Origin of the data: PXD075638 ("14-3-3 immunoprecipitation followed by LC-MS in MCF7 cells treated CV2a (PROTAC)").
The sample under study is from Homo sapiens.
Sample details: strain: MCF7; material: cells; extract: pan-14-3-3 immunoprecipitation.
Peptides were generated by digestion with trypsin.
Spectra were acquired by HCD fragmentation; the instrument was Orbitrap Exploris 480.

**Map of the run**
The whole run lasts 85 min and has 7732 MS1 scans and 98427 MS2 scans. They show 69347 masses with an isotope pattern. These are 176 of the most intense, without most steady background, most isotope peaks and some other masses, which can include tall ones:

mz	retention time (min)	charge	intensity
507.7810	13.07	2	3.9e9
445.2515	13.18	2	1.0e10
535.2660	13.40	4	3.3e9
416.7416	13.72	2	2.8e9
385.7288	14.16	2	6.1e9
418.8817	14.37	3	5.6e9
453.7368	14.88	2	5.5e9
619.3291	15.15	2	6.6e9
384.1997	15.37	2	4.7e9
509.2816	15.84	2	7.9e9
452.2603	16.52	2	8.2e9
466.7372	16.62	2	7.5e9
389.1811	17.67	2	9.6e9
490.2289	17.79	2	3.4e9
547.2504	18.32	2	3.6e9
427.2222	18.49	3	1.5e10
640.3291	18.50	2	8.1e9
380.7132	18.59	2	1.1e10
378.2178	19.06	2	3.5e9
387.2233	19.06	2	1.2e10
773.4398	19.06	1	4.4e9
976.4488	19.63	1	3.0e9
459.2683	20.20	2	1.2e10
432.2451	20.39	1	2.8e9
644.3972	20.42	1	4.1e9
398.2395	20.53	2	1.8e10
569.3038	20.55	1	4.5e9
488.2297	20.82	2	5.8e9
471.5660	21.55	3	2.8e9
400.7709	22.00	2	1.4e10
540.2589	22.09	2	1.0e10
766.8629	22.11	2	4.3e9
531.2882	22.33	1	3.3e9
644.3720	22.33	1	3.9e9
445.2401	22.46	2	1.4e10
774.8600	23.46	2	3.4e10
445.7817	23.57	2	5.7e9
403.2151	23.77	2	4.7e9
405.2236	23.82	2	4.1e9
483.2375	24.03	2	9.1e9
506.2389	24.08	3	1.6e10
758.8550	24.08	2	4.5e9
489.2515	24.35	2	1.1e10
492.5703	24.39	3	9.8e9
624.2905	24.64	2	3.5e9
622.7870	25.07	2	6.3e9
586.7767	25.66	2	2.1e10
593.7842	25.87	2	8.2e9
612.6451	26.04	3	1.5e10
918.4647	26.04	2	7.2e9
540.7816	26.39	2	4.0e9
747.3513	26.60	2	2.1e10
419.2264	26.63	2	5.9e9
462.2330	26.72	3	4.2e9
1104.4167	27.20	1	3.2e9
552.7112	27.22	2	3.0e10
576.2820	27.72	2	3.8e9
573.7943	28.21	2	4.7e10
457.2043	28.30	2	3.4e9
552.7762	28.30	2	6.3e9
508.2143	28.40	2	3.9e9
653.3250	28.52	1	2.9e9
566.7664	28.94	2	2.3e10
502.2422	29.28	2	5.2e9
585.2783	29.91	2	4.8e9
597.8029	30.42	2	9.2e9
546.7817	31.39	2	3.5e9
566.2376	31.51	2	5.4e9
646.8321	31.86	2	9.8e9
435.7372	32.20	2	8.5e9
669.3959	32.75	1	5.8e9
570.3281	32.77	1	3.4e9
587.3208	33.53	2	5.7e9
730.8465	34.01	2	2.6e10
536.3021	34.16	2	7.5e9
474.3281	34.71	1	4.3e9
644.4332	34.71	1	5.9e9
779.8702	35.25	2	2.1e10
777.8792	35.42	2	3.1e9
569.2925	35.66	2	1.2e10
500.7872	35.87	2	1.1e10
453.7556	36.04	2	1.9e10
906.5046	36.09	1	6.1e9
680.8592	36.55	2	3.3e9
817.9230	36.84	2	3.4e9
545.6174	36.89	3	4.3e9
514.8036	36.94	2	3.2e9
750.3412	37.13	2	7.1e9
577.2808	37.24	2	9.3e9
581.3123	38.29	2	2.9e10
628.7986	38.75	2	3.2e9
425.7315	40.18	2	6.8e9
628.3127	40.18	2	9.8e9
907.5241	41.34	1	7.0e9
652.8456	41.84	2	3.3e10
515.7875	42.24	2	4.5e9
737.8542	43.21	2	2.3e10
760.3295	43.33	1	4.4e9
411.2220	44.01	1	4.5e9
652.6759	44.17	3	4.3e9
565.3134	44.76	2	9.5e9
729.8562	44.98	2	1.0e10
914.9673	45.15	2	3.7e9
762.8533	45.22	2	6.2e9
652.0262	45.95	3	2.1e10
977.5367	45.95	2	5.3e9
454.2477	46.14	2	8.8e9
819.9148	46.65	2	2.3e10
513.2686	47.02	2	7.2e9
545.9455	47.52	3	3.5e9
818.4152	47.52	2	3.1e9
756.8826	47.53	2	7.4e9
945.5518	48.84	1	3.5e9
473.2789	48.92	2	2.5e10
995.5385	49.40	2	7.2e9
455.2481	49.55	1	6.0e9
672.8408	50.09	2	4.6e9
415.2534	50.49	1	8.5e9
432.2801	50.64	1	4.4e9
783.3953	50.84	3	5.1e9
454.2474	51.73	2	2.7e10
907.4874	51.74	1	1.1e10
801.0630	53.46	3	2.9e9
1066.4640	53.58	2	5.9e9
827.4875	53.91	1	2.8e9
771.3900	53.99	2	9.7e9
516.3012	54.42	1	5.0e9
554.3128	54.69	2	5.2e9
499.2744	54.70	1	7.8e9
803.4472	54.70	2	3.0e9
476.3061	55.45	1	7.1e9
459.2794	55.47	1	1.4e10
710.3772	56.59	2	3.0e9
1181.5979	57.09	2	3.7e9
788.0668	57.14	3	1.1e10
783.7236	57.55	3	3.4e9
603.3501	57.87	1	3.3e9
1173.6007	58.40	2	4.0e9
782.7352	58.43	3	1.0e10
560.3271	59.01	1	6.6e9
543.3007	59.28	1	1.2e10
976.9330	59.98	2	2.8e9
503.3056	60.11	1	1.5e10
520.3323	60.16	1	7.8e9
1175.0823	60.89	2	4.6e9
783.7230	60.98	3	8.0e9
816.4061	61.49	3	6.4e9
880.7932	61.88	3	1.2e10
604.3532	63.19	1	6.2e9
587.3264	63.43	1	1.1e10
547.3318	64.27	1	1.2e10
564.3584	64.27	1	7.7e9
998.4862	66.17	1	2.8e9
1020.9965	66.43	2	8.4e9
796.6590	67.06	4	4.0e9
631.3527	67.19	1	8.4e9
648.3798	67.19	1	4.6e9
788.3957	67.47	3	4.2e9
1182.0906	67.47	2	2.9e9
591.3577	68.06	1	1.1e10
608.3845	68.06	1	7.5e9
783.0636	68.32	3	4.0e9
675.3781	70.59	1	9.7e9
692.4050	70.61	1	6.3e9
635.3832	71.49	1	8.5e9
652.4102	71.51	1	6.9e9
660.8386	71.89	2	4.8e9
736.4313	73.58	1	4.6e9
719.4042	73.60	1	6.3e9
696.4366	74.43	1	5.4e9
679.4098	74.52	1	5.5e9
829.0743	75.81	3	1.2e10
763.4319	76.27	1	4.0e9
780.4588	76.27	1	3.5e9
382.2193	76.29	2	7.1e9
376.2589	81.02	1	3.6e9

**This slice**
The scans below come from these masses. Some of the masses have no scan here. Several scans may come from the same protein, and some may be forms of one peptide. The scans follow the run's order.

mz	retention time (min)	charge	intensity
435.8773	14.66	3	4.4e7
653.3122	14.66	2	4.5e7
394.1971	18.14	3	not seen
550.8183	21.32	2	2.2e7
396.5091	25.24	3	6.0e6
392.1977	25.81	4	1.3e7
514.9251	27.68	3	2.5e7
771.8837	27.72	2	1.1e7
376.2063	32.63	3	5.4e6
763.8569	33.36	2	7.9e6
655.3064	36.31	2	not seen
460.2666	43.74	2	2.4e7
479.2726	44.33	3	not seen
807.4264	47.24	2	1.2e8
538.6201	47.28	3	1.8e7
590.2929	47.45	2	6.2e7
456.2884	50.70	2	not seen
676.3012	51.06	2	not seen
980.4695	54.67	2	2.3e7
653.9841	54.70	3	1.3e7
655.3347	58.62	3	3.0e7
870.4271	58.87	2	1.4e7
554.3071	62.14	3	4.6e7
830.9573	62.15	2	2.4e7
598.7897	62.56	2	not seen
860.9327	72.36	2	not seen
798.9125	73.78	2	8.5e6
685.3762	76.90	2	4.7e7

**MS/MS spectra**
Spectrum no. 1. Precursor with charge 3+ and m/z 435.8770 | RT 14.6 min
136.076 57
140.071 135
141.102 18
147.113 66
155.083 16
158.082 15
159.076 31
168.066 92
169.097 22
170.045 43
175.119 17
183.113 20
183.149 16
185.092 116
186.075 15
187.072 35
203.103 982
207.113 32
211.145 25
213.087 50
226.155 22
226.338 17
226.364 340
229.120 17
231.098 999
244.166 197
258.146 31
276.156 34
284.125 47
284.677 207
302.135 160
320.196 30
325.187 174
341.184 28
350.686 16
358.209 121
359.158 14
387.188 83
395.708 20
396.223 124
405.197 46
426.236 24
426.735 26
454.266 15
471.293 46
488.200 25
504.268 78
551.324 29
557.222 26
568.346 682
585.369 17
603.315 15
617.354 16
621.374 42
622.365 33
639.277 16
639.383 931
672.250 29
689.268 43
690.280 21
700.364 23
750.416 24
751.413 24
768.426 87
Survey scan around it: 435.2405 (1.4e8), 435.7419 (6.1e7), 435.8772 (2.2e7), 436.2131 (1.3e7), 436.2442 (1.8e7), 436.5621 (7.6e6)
Assigned peaks:
y1: 147.11
y2: 276.16
y3: 405.20
y3++: 203.10
y4: 504.27
y5: 617.35
b3: 359.16
b4: 488.20
b6: 689.27
y2-H2O: 258.15
y3-H2O: 387.19
b5-H2O: 557.22
b6-NH3: 672.25
Putative peptide: KDDESNLVEEK
Match probability: 0.99
Alternatives: -
From: Kinesin light chain 1 (KLC1, Q07866)

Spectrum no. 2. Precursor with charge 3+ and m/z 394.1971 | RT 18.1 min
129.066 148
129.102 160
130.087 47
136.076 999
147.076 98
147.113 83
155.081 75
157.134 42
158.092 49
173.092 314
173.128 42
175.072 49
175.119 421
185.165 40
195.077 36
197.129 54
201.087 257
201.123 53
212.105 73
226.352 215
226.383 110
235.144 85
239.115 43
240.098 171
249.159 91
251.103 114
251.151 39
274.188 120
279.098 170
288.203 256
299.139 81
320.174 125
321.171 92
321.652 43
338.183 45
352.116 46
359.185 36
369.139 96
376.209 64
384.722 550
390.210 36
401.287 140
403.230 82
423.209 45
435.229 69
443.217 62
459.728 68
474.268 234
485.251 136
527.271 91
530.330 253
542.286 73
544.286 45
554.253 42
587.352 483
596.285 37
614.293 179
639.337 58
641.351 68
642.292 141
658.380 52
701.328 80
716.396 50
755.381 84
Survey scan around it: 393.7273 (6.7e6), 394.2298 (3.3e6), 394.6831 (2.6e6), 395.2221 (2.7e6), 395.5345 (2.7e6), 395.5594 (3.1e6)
Assigned peaks:
y1: 175.12
y3: 390.21
y4: 527.27
y5: 642.29
y5++: 321.65
y6: 755.38
y7++: 459.73
y1-NH3: 158.09
a2: 235.14
immonium Y: 136.08
Putative peptide: VYYIDHTNR
Match probability: 0.99
Alternatives: -
From: Protein KIBRA (WWC1, Q8IX03)

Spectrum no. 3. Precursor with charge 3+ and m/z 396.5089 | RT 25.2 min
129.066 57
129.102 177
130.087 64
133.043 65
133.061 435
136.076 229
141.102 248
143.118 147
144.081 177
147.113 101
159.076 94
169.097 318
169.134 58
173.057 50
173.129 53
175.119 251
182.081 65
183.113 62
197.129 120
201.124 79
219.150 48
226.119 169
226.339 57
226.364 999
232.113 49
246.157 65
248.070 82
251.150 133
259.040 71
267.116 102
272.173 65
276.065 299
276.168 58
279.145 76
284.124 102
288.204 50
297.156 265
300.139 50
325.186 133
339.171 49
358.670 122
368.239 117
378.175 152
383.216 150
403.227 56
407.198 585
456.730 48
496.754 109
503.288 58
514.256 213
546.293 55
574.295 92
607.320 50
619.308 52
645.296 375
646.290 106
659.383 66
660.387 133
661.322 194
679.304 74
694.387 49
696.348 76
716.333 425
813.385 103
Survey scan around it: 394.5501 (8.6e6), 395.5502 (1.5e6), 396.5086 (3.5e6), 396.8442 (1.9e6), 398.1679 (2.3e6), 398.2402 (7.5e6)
Assigned peaks:
y1: 175.12
y2: 246.16
y3: 383.22
y4: 514.26
y5: 645.30
y6: 716.33
y6++: 358.67
y7: 813.39
y7++: 407.20
y8++: 456.73
b2: 276.07
a2: 248.07
PAM internal: 300.14
immonium C(cam): 133.04
Putative peptide: DC[Carbamidomethyl]VPAMMHAR
Match probability: 0.99
Alternatives: -
From: WASH complex subunit 4 (WASHC4, Q2M389)

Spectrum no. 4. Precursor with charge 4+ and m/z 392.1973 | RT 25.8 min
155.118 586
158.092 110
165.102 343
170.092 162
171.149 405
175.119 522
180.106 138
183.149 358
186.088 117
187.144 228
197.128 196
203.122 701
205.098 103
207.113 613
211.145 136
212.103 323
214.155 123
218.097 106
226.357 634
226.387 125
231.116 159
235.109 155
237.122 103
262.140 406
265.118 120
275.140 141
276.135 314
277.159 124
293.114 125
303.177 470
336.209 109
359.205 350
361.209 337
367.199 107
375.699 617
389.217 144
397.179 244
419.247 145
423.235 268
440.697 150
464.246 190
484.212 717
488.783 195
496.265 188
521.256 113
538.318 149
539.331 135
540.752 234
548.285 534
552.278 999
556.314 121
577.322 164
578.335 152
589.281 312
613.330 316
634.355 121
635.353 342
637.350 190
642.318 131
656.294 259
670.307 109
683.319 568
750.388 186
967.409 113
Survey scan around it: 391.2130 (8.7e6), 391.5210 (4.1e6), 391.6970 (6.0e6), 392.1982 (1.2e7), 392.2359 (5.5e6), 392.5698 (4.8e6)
Assigned peaks:
y1: 175.12
y3: 359.21
y3++: 180.11
y4: 496.27
y5: 656.29
y6++: 397.18
y6+++: 265.12
y7++: 440.70
y8: 967.41
y8++: 484.21
y9++: 540.75
y10++: 589.28
b2: 276.14
b3: 389.22
y1-NH3: 158.09
Putative peptide: FQLPISSHC[Carbamidomethyl]HPSR
Match probability: 0.99
Alternatives: -
From: Phosphoinositide 3-kinase regulatory subunit 4 (PIK3R4, Q99570)

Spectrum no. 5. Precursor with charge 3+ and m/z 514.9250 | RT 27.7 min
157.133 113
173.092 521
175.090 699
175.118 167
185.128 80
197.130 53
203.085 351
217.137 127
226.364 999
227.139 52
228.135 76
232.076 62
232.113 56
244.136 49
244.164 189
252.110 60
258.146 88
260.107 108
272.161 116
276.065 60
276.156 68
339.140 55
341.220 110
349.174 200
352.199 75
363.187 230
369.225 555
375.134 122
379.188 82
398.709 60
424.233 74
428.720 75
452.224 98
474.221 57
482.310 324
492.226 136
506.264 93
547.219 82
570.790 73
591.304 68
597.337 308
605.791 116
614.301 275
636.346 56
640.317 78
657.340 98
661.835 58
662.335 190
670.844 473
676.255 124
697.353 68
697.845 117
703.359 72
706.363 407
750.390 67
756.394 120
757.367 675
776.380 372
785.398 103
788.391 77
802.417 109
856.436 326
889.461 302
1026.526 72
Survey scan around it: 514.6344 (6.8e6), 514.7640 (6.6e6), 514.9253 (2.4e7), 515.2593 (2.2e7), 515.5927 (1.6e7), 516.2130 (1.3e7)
Assigned peaks:
y2: 276.16
y3: 363.19
y4: 492.23
y5: 591.30
y6: 662.34
y7: 776.38
y8: 889.46
y9: 1026.53
y10++: 570.79
y11++: 614.30
y12++: 670.84
y13++: 706.36
b2: 203.09
y2-H2O: 258.15
y3-H2O++: 173.09
y4-H2O: 474.22
y11-NH3++: 605.79
y12-H2O++: 661.84
y13-H2O++: 697.35
y13-NH3++: 697.85
a2: 175.09
AL-CO internal: 157.13
AL internal: 185.13
LN internal: 228.14
NH internal: 252.11
ALS internal: 272.16
SNH internal: 339.14
LSNH internal: 452.22
Putative peptide: MALSNHLNAVESEK
Match probability: 0.99
Alternatives: -
From: Kinesin light chain 1 (KLC1, Q07866)

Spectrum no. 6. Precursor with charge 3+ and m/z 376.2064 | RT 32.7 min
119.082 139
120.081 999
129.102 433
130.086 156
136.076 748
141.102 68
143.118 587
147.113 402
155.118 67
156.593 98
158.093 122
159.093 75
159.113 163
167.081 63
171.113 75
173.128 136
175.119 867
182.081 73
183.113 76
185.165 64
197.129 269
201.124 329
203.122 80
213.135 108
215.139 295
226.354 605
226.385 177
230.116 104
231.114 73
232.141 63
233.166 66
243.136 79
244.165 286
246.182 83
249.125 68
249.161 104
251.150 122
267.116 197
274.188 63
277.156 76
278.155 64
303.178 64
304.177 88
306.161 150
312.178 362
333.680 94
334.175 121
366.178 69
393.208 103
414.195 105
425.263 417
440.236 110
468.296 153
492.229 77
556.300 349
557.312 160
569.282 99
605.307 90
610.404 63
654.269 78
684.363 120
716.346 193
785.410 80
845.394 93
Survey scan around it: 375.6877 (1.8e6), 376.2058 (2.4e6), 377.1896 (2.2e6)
Assigned peaks:
y1: 175.12
y2: 312.18
y2++: 156.59
y3: 425.26
y3++: 213.14
y4: 556.30
y5: 684.36
y6: 785.41
y6++: 393.21
b2: 243.14
y1-NH3: 158.09
y5-NH3++: 334.18
a2: 215.14
Putative peptide: ELVTQMIHR
Match probability: 0.99
Alternatives: -
From: Phosphoinositide 3-kinase regulatory subunit 4 (PIK3R4, Q99570)

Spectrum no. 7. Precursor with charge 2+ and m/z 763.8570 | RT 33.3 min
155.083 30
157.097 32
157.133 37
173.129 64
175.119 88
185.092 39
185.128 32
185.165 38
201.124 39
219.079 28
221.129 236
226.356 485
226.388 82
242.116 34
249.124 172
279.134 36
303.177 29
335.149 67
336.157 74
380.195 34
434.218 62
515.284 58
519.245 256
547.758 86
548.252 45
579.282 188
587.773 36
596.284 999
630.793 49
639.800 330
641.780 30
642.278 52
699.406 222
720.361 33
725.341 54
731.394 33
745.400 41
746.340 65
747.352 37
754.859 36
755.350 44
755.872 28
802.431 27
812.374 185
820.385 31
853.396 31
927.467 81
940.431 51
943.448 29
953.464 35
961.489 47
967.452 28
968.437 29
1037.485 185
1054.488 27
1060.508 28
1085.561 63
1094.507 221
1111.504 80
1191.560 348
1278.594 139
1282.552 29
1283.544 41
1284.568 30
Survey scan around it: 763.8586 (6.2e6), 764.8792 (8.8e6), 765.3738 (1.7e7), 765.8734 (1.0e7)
Assigned peaks:
y1: 175.12
y2: 335.15
y3: 434.22
y5: 725.34
y6: 812.37
y7: 940.43
y8: 1037.49
y8++: 519.25
y9: 1094.51
y9++: 547.76
y10: 1191.56
y10++: 596.28
y11: 1278.59
y11++: 639.80
b2: 249.12
b3: 336.16
y10-NH3++: 587.77
y11-H2O++: 630.79
a2: 221.13
parent-H2O++: 754.86
parent-NH3++: 755.35
PG internal: 155.08
SP-CO internal: 157.10
SP internal: 185.09
SPG internal: 242.12
PGPQ internal: 380.20
Putative peptide: TFSPGPQSQYVC[Carbamidomethyl]R
Match probability: 0.99
Alternatives: -
From: Protein KIBRA (WWC1, Q8IX03)

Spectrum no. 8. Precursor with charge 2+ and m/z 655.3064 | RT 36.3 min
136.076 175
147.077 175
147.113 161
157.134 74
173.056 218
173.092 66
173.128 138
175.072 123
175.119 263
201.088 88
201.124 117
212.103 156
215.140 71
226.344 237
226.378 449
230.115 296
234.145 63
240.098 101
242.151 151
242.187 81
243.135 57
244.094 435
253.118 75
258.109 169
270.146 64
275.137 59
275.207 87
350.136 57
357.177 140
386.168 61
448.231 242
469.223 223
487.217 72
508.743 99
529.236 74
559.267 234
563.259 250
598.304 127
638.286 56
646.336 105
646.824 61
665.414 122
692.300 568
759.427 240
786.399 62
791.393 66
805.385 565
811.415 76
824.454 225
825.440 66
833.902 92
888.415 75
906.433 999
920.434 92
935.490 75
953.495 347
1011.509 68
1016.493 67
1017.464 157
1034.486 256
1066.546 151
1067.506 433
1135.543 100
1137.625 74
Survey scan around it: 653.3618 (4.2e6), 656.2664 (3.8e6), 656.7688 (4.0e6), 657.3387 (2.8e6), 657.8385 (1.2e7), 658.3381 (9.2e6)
Assigned peaks:
y1: 175.12
y3: 448.23
y4: 563.26
y5: 692.30
y6: 805.39
y7: 906.43
y8: 1034.49
y9: 1135.54
b2: 175.07
y7-H2O: 888.42
y8-NH3: 1017.46
y8-H2O++: 508.74
y9-H2O++: 559.27
b3-H2O: 258.11
b4-H2O: 386.17
b5-H2O: 487.22
a2: 147.08
TQ-H2O internal: 212.10
TL internal: 215.14
TQ internal: 230.12
LE internal: 243.14
Putative peptide: SSTQTLEDSWR
Match probability: 0.99
Alternatives: -
From: Protein KIBRA (WWC1, Q8IX03)

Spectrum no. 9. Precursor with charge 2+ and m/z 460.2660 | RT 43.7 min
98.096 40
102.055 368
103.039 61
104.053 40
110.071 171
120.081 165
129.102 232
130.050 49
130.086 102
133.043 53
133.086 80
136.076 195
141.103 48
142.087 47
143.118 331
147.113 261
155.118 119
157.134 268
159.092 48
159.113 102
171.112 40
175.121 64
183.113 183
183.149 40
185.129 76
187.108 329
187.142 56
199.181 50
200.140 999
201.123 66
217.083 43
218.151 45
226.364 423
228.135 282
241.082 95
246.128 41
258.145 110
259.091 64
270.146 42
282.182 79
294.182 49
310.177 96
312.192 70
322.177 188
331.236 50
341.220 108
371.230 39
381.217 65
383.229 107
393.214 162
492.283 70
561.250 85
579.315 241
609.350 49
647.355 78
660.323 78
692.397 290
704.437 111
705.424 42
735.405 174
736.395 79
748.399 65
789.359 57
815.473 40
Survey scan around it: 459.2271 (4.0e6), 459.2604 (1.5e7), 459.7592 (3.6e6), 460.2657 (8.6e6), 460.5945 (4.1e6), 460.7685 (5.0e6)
Assigned peaks: none
Putative peptide: none found

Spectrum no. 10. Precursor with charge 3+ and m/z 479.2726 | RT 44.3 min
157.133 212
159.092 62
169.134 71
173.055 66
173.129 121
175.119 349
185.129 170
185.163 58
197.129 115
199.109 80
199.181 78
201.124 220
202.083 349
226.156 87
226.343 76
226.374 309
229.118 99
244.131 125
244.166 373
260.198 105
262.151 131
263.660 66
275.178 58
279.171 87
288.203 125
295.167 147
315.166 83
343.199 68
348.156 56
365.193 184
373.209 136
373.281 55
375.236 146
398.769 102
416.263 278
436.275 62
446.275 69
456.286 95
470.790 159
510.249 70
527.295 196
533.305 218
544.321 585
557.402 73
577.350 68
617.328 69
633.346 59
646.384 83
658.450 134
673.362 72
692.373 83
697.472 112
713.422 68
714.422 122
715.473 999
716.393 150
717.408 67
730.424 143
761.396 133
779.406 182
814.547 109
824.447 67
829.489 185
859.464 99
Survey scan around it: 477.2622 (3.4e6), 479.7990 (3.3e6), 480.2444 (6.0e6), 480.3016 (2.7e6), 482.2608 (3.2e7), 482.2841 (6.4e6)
Assigned peaks:
y1: 175.12
y2: 288.20
y3: 416.26
y4: 544.32
y7: 859.46
b3: 365.19
b5: 577.35
b6: 692.37
b7: 779.41
y4-NH3: 527.30
b7-H2O: 761.40
Putative peptide: LNHLVDSLQQLR
Match probability: 0.99
Alternatives: -
From: Nuclear pore complex protein Nup214 (NUP214, P35658)
Probably mixed in: SGVGTALLLK, 2+, precursor 479.80. Ions: b3 244.13, y2 260.20, y3 373.28, y5 557.40, y6 658.45, y7 715.47

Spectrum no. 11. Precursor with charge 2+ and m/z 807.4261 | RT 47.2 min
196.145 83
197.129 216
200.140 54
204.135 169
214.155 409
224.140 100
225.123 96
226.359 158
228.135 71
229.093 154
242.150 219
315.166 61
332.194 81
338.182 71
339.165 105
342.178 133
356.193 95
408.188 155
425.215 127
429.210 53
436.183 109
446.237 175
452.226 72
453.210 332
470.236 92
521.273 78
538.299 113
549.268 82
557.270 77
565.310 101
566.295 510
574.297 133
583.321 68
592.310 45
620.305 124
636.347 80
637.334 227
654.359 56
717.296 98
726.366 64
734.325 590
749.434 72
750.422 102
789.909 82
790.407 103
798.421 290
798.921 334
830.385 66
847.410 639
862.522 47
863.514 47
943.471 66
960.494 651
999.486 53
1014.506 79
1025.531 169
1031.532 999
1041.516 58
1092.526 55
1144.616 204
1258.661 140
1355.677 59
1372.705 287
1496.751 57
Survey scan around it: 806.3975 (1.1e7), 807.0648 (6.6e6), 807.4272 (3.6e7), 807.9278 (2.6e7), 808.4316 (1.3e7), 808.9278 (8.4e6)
Assigned peaks:
y2: 204.14
y3: 332.19
y4: 446.24
y5: 574.30
y6: 734.33
y7: 847.41
y8: 960.49
y9: 1031.53
y10: 1144.62
y11: 1258.66
y12: 1372.71
b2: 242.15
b3: 356.19
b4: 470.24
b5: 583.32
b6: 654.36
y3-NH3: 315.17
y4-NH3: 429.21
y5-NH3: 557.27
y6-NH3: 717.30
y7-NH3: 830.39
y8-NH3: 943.47
y9-NH3: 1014.51
y12-NH3: 1355.68
b2-H2O: 224.14
b2-NH3: 225.12
b3-H2O: 338.18
b3-NH3: 339.17
b4-H2O: 452.23
b4-NH3: 453.21
b5-H2O: 565.31
b5-NH3: 566.30
b6-H2O: 636.35
b6-NH3: 637.33
b7-H2O: 749.43
b7-NH3: 750.42
b8-H2O: 862.52
a2: 214.16
parent-H2O++: 798.42
parent-NH3++: 798.92
LN-CO internal: 200.14
LN internal: 228.14
NN internal: 229.09
LNN internal: 342.18
Putative peptide: QLNNLALLC[Carbamidomethyl]QNQGK
Match probability: 0.99
Alternatives: -
From: Kinesin light chain 1 (KLC1, Q07866) (or a close relative)

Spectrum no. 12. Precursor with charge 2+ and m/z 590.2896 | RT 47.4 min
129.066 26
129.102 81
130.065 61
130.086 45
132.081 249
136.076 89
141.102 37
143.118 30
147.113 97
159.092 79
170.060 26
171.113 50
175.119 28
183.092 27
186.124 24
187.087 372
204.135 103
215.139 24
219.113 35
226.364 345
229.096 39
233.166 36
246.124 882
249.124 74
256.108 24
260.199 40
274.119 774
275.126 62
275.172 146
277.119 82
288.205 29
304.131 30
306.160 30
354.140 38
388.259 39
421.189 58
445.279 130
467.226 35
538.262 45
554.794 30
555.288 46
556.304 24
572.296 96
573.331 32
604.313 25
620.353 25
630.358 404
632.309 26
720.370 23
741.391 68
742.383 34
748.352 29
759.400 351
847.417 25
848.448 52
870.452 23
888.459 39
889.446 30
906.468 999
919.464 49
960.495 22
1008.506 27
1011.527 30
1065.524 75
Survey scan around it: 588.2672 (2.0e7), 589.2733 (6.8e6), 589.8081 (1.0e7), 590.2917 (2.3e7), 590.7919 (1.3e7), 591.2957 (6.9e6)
Assigned peaks:
y1: 147.11
y2: 204.14
y3: 275.17
y4: 388.26
y5: 445.28
y6: 573.33
y7: 630.36
y8: 759.40
y9: 906.47
b2: 274.12
b3: 421.19
y1-H2O: 129.10
y1-NH3: 130.09
y2-H2O: 186.12
y6-NH3: 556.30
y8-H2O: 741.39
y9-H2O: 888.46
y9-NH3: 889.45
y10-NH3++: 538.26
b2-H2O: 256.11
a2: 246.12
AG internal: 129.07
GL-CO internal: 143.12
GL internal: 171.11
FE-CO internal: 249.12
FE internal: 277.12
immonium W: 159.09
Putative peptide: SWFEGQGLAGK
Match probability: 0.90
Alternatives: -
From: Protein unc-45 homolog A (UNC45A, Q9H3U1)

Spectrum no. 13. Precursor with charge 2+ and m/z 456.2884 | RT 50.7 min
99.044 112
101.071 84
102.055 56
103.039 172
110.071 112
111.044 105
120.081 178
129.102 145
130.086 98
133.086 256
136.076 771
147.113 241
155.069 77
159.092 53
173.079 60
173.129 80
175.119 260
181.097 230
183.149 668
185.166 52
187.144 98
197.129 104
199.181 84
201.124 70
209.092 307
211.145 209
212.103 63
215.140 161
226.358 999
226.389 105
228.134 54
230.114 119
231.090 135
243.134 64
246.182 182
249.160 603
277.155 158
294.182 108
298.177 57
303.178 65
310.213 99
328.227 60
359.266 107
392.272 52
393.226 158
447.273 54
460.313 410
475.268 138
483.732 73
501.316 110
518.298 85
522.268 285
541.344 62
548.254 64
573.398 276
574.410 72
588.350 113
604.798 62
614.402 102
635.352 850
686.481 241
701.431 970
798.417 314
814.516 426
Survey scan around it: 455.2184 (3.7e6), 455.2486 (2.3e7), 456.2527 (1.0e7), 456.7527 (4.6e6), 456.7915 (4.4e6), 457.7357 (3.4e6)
Assigned peaks: none
Putative peptide: no confident match

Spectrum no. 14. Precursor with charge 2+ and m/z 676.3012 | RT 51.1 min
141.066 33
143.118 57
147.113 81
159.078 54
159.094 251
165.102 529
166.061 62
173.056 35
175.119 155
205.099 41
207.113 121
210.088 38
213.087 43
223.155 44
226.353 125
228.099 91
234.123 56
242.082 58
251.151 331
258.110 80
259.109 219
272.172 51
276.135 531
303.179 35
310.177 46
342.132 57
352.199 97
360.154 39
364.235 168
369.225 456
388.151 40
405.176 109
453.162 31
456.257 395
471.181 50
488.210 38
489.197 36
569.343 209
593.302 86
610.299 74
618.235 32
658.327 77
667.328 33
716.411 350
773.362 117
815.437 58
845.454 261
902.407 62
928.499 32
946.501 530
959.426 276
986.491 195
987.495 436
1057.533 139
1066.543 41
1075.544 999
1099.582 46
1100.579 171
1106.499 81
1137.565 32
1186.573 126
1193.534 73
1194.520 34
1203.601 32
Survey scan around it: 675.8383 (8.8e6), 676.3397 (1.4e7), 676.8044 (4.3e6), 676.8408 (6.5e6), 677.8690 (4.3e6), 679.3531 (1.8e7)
Assigned peaks:
y1: 147.11
y2: 310.18
y5: 610.30
y6: 773.36
y7: 902.41
y8: 959.43
y9: 1106.50
y10: 1193.53
b2: 159.08
b2-H2O: 141.07
b3-H2O: 228.10
immonium W: 159.09
Putative peptide: GTSFGEYGGWYK
Match probability: 0.90
Alternatives: -
From: Kinesin light chain 1 (KLC1, Q07866)

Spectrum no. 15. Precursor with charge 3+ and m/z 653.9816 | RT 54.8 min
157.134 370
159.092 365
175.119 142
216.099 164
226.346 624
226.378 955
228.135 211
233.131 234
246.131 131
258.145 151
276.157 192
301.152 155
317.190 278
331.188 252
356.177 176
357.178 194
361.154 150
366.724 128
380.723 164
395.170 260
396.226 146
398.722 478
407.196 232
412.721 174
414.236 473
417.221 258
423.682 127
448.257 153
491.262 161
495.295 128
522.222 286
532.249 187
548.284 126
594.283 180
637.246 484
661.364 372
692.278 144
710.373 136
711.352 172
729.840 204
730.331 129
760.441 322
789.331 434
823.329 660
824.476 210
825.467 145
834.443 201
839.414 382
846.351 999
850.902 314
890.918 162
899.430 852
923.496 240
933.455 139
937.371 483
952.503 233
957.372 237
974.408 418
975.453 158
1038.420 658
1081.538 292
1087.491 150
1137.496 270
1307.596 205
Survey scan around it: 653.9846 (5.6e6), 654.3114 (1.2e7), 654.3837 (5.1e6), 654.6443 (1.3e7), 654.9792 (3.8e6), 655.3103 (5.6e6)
Assigned peaks:
y1: 175.12
y4: 417.22
y5: 532.25
y6: 692.28
y7: 789.33
y7++: 395.17
y8: 846.35
y8++: 423.68
y9: 974.41
y10: 1087.49
b4: 414.24
y9-NH3: 957.37
b4-H2O: 396.23
b5-H2O: 495.30
a2: 157.13
SC[Carbamidomethyl]L internal: 361.15
Putative peptide: AIQTVSC[Carbamidomethyl]LLQGPC[Carbamidomethyl]DAGNR
Match probability: 0.99
Alternatives: -
From: Protein unc-45 homolog A (UNC45A, Q9H3U1)
Probably mixed in: LNELESDLTFK, 2+, precursor 654.84. Ions: b2 228.14, b3 357.18, y6 710.37, y7 839.41, y8 952.50, y9 1081.54

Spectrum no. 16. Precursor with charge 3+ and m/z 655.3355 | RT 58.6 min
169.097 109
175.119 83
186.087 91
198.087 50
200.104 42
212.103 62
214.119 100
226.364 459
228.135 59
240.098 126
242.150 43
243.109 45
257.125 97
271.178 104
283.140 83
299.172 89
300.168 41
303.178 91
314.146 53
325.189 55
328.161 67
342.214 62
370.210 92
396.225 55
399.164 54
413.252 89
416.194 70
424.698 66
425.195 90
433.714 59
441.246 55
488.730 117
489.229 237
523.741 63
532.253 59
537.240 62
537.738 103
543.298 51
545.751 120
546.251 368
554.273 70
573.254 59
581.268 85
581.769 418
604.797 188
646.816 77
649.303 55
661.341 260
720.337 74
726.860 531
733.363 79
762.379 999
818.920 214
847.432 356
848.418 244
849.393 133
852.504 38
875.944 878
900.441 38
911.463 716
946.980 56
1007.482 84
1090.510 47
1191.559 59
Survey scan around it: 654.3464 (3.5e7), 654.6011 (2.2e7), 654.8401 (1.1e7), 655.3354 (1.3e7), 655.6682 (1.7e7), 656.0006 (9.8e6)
Assigned peaks:
y1: 175.12
y6: 733.36
y9++: 554.27
y10++: 604.80
y11++: 661.34
y12++: 726.86
y13++: 762.38
y14++: 818.92
y15++: 847.43
y16++: 875.94
y17++: 911.46
y18++: 946.98
b3: 214.12
b5: 328.16
b6: 441.25
y9-NH3: 1090.51
y10-NH3: 1191.56
a5: 300.17
a6: 413.25
AGG internal: 186.09
AAG internal: 200.10
GGL internal: 228.14
GLA internal: 242.15
AAGG internal: 257.13
AGGL internal: 299.17
Putative peptide: AAAGGLAMLTSMRPTLC[Carbamidomethyl]SR
Match probability: 0.99
Alternatives: -
From: Protein unc-45 homolog A (UNC45A, Q9H3U1)

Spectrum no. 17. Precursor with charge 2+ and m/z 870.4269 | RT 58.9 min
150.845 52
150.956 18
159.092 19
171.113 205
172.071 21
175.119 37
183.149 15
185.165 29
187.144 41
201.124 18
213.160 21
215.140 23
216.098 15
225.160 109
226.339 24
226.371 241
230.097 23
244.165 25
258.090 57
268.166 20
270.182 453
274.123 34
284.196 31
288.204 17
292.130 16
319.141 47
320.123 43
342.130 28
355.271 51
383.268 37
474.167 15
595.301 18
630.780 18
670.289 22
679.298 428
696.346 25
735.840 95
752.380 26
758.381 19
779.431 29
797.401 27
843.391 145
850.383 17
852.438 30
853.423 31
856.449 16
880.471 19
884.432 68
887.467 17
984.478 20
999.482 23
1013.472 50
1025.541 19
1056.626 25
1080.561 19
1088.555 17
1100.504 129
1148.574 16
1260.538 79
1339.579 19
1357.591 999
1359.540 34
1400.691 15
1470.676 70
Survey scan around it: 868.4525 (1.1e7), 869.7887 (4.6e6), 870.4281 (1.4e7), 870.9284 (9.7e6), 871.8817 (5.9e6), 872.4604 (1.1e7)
Assigned peaks:
y1: 175.12
y4: 595.30
y5: 696.35
y6: 797.40
y7: 884.43
y8: 1013.47
y9: 1100.50
y10: 1260.54
y11: 1357.59
y11++: 679.30
y12: 1470.68
y12++: 735.84
b2: 171.11
b3: 270.18
b4: 383.27
y11-H2O: 1339.58
y11-H2O++: 670.29
a4: 355.27
VL-CO internal: 185.17
VL internal: 213.16
PC[Carbamidomethyl]-CO internal: 230.10
PC[Carbamidomethyl] internal: 258.09
C[Carbamidomethyl]L internal: 274.12
AVL internal: 284.20
PC[Carbamidomethyl]SE internal: 474.17
Putative peptide: VAVLPC[Carbamidomethyl]SESTTC[Carbamidomethyl]LFR
Match probability: 0.99
Alternatives: -
From: Protein KIBRA (WWC1, Q8IX03)

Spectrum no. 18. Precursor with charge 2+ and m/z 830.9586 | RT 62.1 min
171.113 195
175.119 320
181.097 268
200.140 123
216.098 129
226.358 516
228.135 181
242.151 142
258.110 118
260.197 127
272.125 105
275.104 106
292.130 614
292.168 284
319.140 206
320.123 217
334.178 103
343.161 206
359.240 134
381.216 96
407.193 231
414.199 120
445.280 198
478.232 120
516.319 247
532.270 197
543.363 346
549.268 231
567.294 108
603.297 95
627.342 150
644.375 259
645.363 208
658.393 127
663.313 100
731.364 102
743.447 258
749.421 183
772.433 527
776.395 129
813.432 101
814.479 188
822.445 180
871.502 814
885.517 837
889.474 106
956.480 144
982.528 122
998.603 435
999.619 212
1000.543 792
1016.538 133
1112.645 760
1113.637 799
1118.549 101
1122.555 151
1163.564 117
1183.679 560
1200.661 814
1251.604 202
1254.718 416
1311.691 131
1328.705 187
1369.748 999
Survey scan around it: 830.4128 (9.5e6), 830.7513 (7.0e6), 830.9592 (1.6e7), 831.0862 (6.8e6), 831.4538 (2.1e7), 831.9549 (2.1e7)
Assigned peaks:
y1: 175.12
y3: 359.24
y5: 543.36
y6: 658.39
y7: 772.43
y8: 885.52
y9: 998.60
y10: 1112.65
y11: 1183.68
y12: 1254.72
y13: 1369.75
y14++: 749.42
b2: 292.17
b3: 407.19
b4: 478.23
b5: 549.27
b6: 663.31
b7: 776.40
b8: 889.47
b10: 1118.55
parent-NH3++: 822.45
NL-CO internal: 200.14
NL internal: 228.14
DAA internal: 258.11
LND internal: 343.16
LNDA internal: 414.20
Putative peptide: YKDAANLLNDALAIR
Match probability: 0.99
Alternatives: -
From: Kinesin light chain 1 (KLC1, Q07866)
Probably mixed in: GIYQSLEGAVQAGQLK, 2+, precursor 831.45. Ions: b2 171.11, y2 260.20, b3 334.18, y4 445.28, y5 516.32, y6 644.38, y7 743.45, y8 814.48, y9 871.50, y10 1000.54, y12 1200.66

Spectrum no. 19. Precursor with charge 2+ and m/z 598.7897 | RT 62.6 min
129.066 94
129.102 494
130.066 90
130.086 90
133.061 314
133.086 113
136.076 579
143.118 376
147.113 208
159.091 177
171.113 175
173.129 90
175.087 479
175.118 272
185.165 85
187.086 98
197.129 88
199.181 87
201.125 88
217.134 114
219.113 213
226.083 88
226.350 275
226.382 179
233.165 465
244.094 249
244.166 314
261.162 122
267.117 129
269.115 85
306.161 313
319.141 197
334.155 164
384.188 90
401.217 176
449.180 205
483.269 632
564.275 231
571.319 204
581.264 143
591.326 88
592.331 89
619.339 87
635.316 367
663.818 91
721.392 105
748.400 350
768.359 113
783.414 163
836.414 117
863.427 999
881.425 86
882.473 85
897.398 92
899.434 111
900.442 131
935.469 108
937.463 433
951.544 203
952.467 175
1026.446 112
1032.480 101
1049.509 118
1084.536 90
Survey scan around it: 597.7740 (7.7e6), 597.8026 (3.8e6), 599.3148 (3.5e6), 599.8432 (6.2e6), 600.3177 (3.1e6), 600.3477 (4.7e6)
Assigned peaks:
y1: 175.12
y3: 401.22
y4: 564.28
y5: 635.32
y6: 748.40
y7: 863.43
y8: 1049.51
b2: 334.16
b3: 449.18
y3-NH3: 384.19
y8-NH3: 1032.48
a2: 306.16
immonium Y: 136.08
immonium W: 159.09
Putative peptide: FWDLAYPER
Match probability: 0.99
Alternatives: -
From: Phosphoinositide 3-kinase regulatory subunit 4 (PIK3R4, Q99570)

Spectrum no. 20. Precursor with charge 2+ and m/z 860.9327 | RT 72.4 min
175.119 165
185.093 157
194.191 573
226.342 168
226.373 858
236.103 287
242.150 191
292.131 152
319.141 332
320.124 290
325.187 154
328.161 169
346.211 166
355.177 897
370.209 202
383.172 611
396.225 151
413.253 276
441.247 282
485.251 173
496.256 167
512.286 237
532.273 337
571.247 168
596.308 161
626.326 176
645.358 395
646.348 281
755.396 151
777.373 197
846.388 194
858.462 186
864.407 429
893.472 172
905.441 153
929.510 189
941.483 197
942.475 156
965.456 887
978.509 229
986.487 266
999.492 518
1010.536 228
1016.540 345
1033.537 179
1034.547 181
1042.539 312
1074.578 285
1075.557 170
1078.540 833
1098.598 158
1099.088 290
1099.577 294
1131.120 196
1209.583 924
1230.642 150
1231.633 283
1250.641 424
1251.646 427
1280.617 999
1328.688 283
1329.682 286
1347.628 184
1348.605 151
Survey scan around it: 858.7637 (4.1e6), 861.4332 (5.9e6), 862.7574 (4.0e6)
Assigned peaks:
y2: 292.13
y6: 777.37
y7: 864.41
y8: 965.46
y9: 1078.54
y10: 1209.58
y11: 1280.62
b5: 328.16
b6: 441.25
b7: 512.29
b13: 1231.63
b14: 1328.69
y7-H2O: 846.39
a6: 413.25
GLA internal: 242.15
b14 iso1: 1329.68
Putative peptide: AAAGGLAMLTSMRPTLC[Carbamidomethyl]
Match probability: 0.99
Alternatives: -
From: Protein unc-45 homolog A (UNC45A, Q9H3U1)

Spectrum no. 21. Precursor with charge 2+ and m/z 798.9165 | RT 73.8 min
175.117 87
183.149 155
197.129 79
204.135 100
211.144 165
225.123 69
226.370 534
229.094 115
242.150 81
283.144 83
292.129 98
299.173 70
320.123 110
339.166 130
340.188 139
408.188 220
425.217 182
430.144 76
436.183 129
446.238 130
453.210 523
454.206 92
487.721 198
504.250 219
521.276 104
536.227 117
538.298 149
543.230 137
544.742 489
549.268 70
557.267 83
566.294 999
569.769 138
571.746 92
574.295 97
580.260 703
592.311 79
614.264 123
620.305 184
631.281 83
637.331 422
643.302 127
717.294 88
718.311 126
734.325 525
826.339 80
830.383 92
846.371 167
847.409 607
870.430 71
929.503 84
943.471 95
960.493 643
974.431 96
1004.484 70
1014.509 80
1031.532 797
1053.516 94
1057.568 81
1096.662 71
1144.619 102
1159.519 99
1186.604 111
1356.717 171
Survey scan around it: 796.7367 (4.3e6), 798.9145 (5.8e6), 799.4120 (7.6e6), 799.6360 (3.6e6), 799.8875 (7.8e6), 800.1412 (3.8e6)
Relative to scan 11, this peptide measures about 17.02 Da lighter. Recurring here: that scan's y2, y4, y5, y6, y7, y8, y9 and y10. Moved by the same mass: scan 11's b3 to 339.17, b4 to 453.21, b5 to 566.29, b6 to 637.33.
Assigned peaks:
y2: 204.14
y4: 446.24
y5: 574.30
y6: 734.33
y7: 847.41
y8: 960.49
y9: 1031.53
y10: 1144.62
b2: 225.12
b3: 339.17
b4: 453.21
b5: 566.29
b6: 637.33
y5-NH3: 557.27
y6-NH3: 717.29
y7-NH3: 830.38
y8-NH3: 943.47
y9-NH3: 1014.51
b4-NH3: 436.18
b5-NH3: 549.27
b6-NH3: 620.31
a2: 197.13
a4: 425.22
a5: 538.30
NN internal: 229.09
NLA internal: 299.17
Putative peptide: [Gln->pyro-Glu]-QLNNLALLC[Carbamidomethyl]QNQGK
Match probability: 0.90
Alternatives: -
From: Kinesin light chain 1 (KLC1, Q07866) (or a close relative)

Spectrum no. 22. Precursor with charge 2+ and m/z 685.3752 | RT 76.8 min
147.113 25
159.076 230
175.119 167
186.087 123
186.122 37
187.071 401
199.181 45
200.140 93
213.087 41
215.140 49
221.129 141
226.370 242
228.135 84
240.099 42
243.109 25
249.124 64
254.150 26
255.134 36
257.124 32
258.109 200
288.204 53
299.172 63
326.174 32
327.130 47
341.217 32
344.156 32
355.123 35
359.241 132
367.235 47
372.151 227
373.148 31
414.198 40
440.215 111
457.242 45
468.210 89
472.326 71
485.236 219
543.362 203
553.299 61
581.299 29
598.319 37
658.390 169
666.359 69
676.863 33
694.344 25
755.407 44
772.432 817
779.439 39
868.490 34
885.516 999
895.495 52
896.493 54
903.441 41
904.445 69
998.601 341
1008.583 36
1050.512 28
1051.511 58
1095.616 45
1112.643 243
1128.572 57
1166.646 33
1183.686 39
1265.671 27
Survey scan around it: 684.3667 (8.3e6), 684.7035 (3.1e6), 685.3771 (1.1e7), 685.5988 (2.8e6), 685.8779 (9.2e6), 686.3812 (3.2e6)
Relative to scan 18, the neutral mass is about 291.17 Da lighter. The peaks in common include that scan's y3, y5, y6, y7, y8, y9, y10 and y11. Shifted by that mass: scan 18's b4 to 187.07 (b2 here), b5 to 258.11 (b3 here), b6 to 372.15 (b4 here), b7 to 485.24 (b5 here), b8 to 598.32 (b6 here).
Assigned peaks:
y1: 175.12
y2: 288.20
y3: 359.24
y4: 472.33
y5: 543.36
y6: 658.39
y7: 772.43
y8: 885.52
y9: 998.60
y10: 1112.64
y11: 1183.69
b2: 187.07
b3: 258.11
b4: 372.15
b5: 485.24
b6: 598.32
y7-NH3: 755.41
y8-NH3: 868.49
y10-NH3: 1095.62
y11-NH3: 1166.65
b3-H2O: 240.10
b4-NH3: 355.12
b5-NH3: 468.21
b6-NH3: 581.30
a2: 159.08
a4: 344.16
a5: 457.24
parent-NH3++: 676.86
AN internal: 186.09
NL-CO internal: 200.14
NL internal: 228.14
AAN internal: 257.12
ANL internal: 299.17
NLL internal: 341.22
LNDA internal: 414.20
Putative peptide: DAANLLNDALAIR
Match probability: 0.99
Alternatives: -
From: Kinesin light chain 1 (KLC1, Q07866)

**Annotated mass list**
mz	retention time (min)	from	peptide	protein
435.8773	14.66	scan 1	KDDESNLVEEK	KLC1
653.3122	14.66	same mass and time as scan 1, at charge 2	KDDESNLVEEK	KLC1
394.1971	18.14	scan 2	VYYIDHTNR	WWC1
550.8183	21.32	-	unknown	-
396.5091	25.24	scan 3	DC[Carbamidomethyl]VPAMMHAR	WASHC4
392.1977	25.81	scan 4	FQLPISSHC[Carbamidomethyl]HPSR	PIK3R4
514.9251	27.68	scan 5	MALSNHLNAVESEK	KLC1
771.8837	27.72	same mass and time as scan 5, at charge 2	MALSNHLNAVESEK	KLC1
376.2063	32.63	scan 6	ELVTQMIHR	PIK3R4
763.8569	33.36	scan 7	TFSPGPQSQYVC[Carbamidomethyl]R	WWC1
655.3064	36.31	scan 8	SSTQTLEDSWR	WWC1
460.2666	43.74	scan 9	unknown	-
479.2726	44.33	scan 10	LNHLVDSLQQLR	NUP214
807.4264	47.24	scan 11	QLNNLALLC[Carbamidomethyl]QNQGK	KLC1 (or a close relative)
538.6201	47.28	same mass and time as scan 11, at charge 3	QLNNLALLC[Carbamidomethyl]QNQGK	KLC1 (or a close relative)
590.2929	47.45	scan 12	SWFEGQGLAGK	UNC45A
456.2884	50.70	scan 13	unknown	-
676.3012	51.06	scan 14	GTSFGEYGGWYK	KLC1
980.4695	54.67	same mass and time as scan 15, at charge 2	AIQTVSC[Carbamidomethyl]LLQGPC[Carbamidomethyl]DAGNR	UNC45A
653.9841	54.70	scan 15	AIQTVSC[Carbamidomethyl]LLQGPC[Carbamidomethyl]DAGNR	UNC45A
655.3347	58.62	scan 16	AAAGGLAMLTSMRPTLC[Carbamidomethyl]SR	UNC45A
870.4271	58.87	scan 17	VAVLPC[Carbamidomethyl]SESTTC[Carbamidomethyl]LFR	WWC1
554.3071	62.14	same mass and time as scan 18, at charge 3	YKDAANLLNDALAIR	KLC1
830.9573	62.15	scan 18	YKDAANLLNDALAIR	KLC1
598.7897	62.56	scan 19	FWDLAYPER	PIK3R4
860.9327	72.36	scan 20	AAAGGLAMLTSMRPTLC[Carbamidomethyl]	UNC45A
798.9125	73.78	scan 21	[Gln->pyro-Glu]-QLNNLALLC[Carbamidomethyl]QNQGK	KLC1 (or a close relative)
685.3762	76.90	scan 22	DAANLLNDALAIR	KLC1

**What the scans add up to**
- Scans 1, 5, 11, 14, 18, 21 and 22: 6 peptides of Kinesin light chain 1 (KLC1, Q07866). These scans cover residues 58-68, 90-103, 271-285, 341-354 and 443-454 of its 573 residues. 1 of the peptides could also come from a close relative.
- Scans 2, 7, 8 and 17: 4 peptides of Protein KIBRA (WWC1, Q8IX03). These scans cover residues 22-30, 700-714, 833-843 and 929-941 of its 1113 residues.
- Scans 4, 6 and 19: 3 peptides of Phosphoinositide 3-kinase regulatory subunit 4 (PIK3R4, Q99570). These scans cover residues 288-296, 1172-1184 and 1267-1275 of its 1358 residues.
- Scans 12, 15, 16 and 20: 4 peptides of Protein unc-45 homolog A (UNC45A, Q9H3U1). These scans cover residues 401-411, 414-431 and 837-855 of its 944 residues.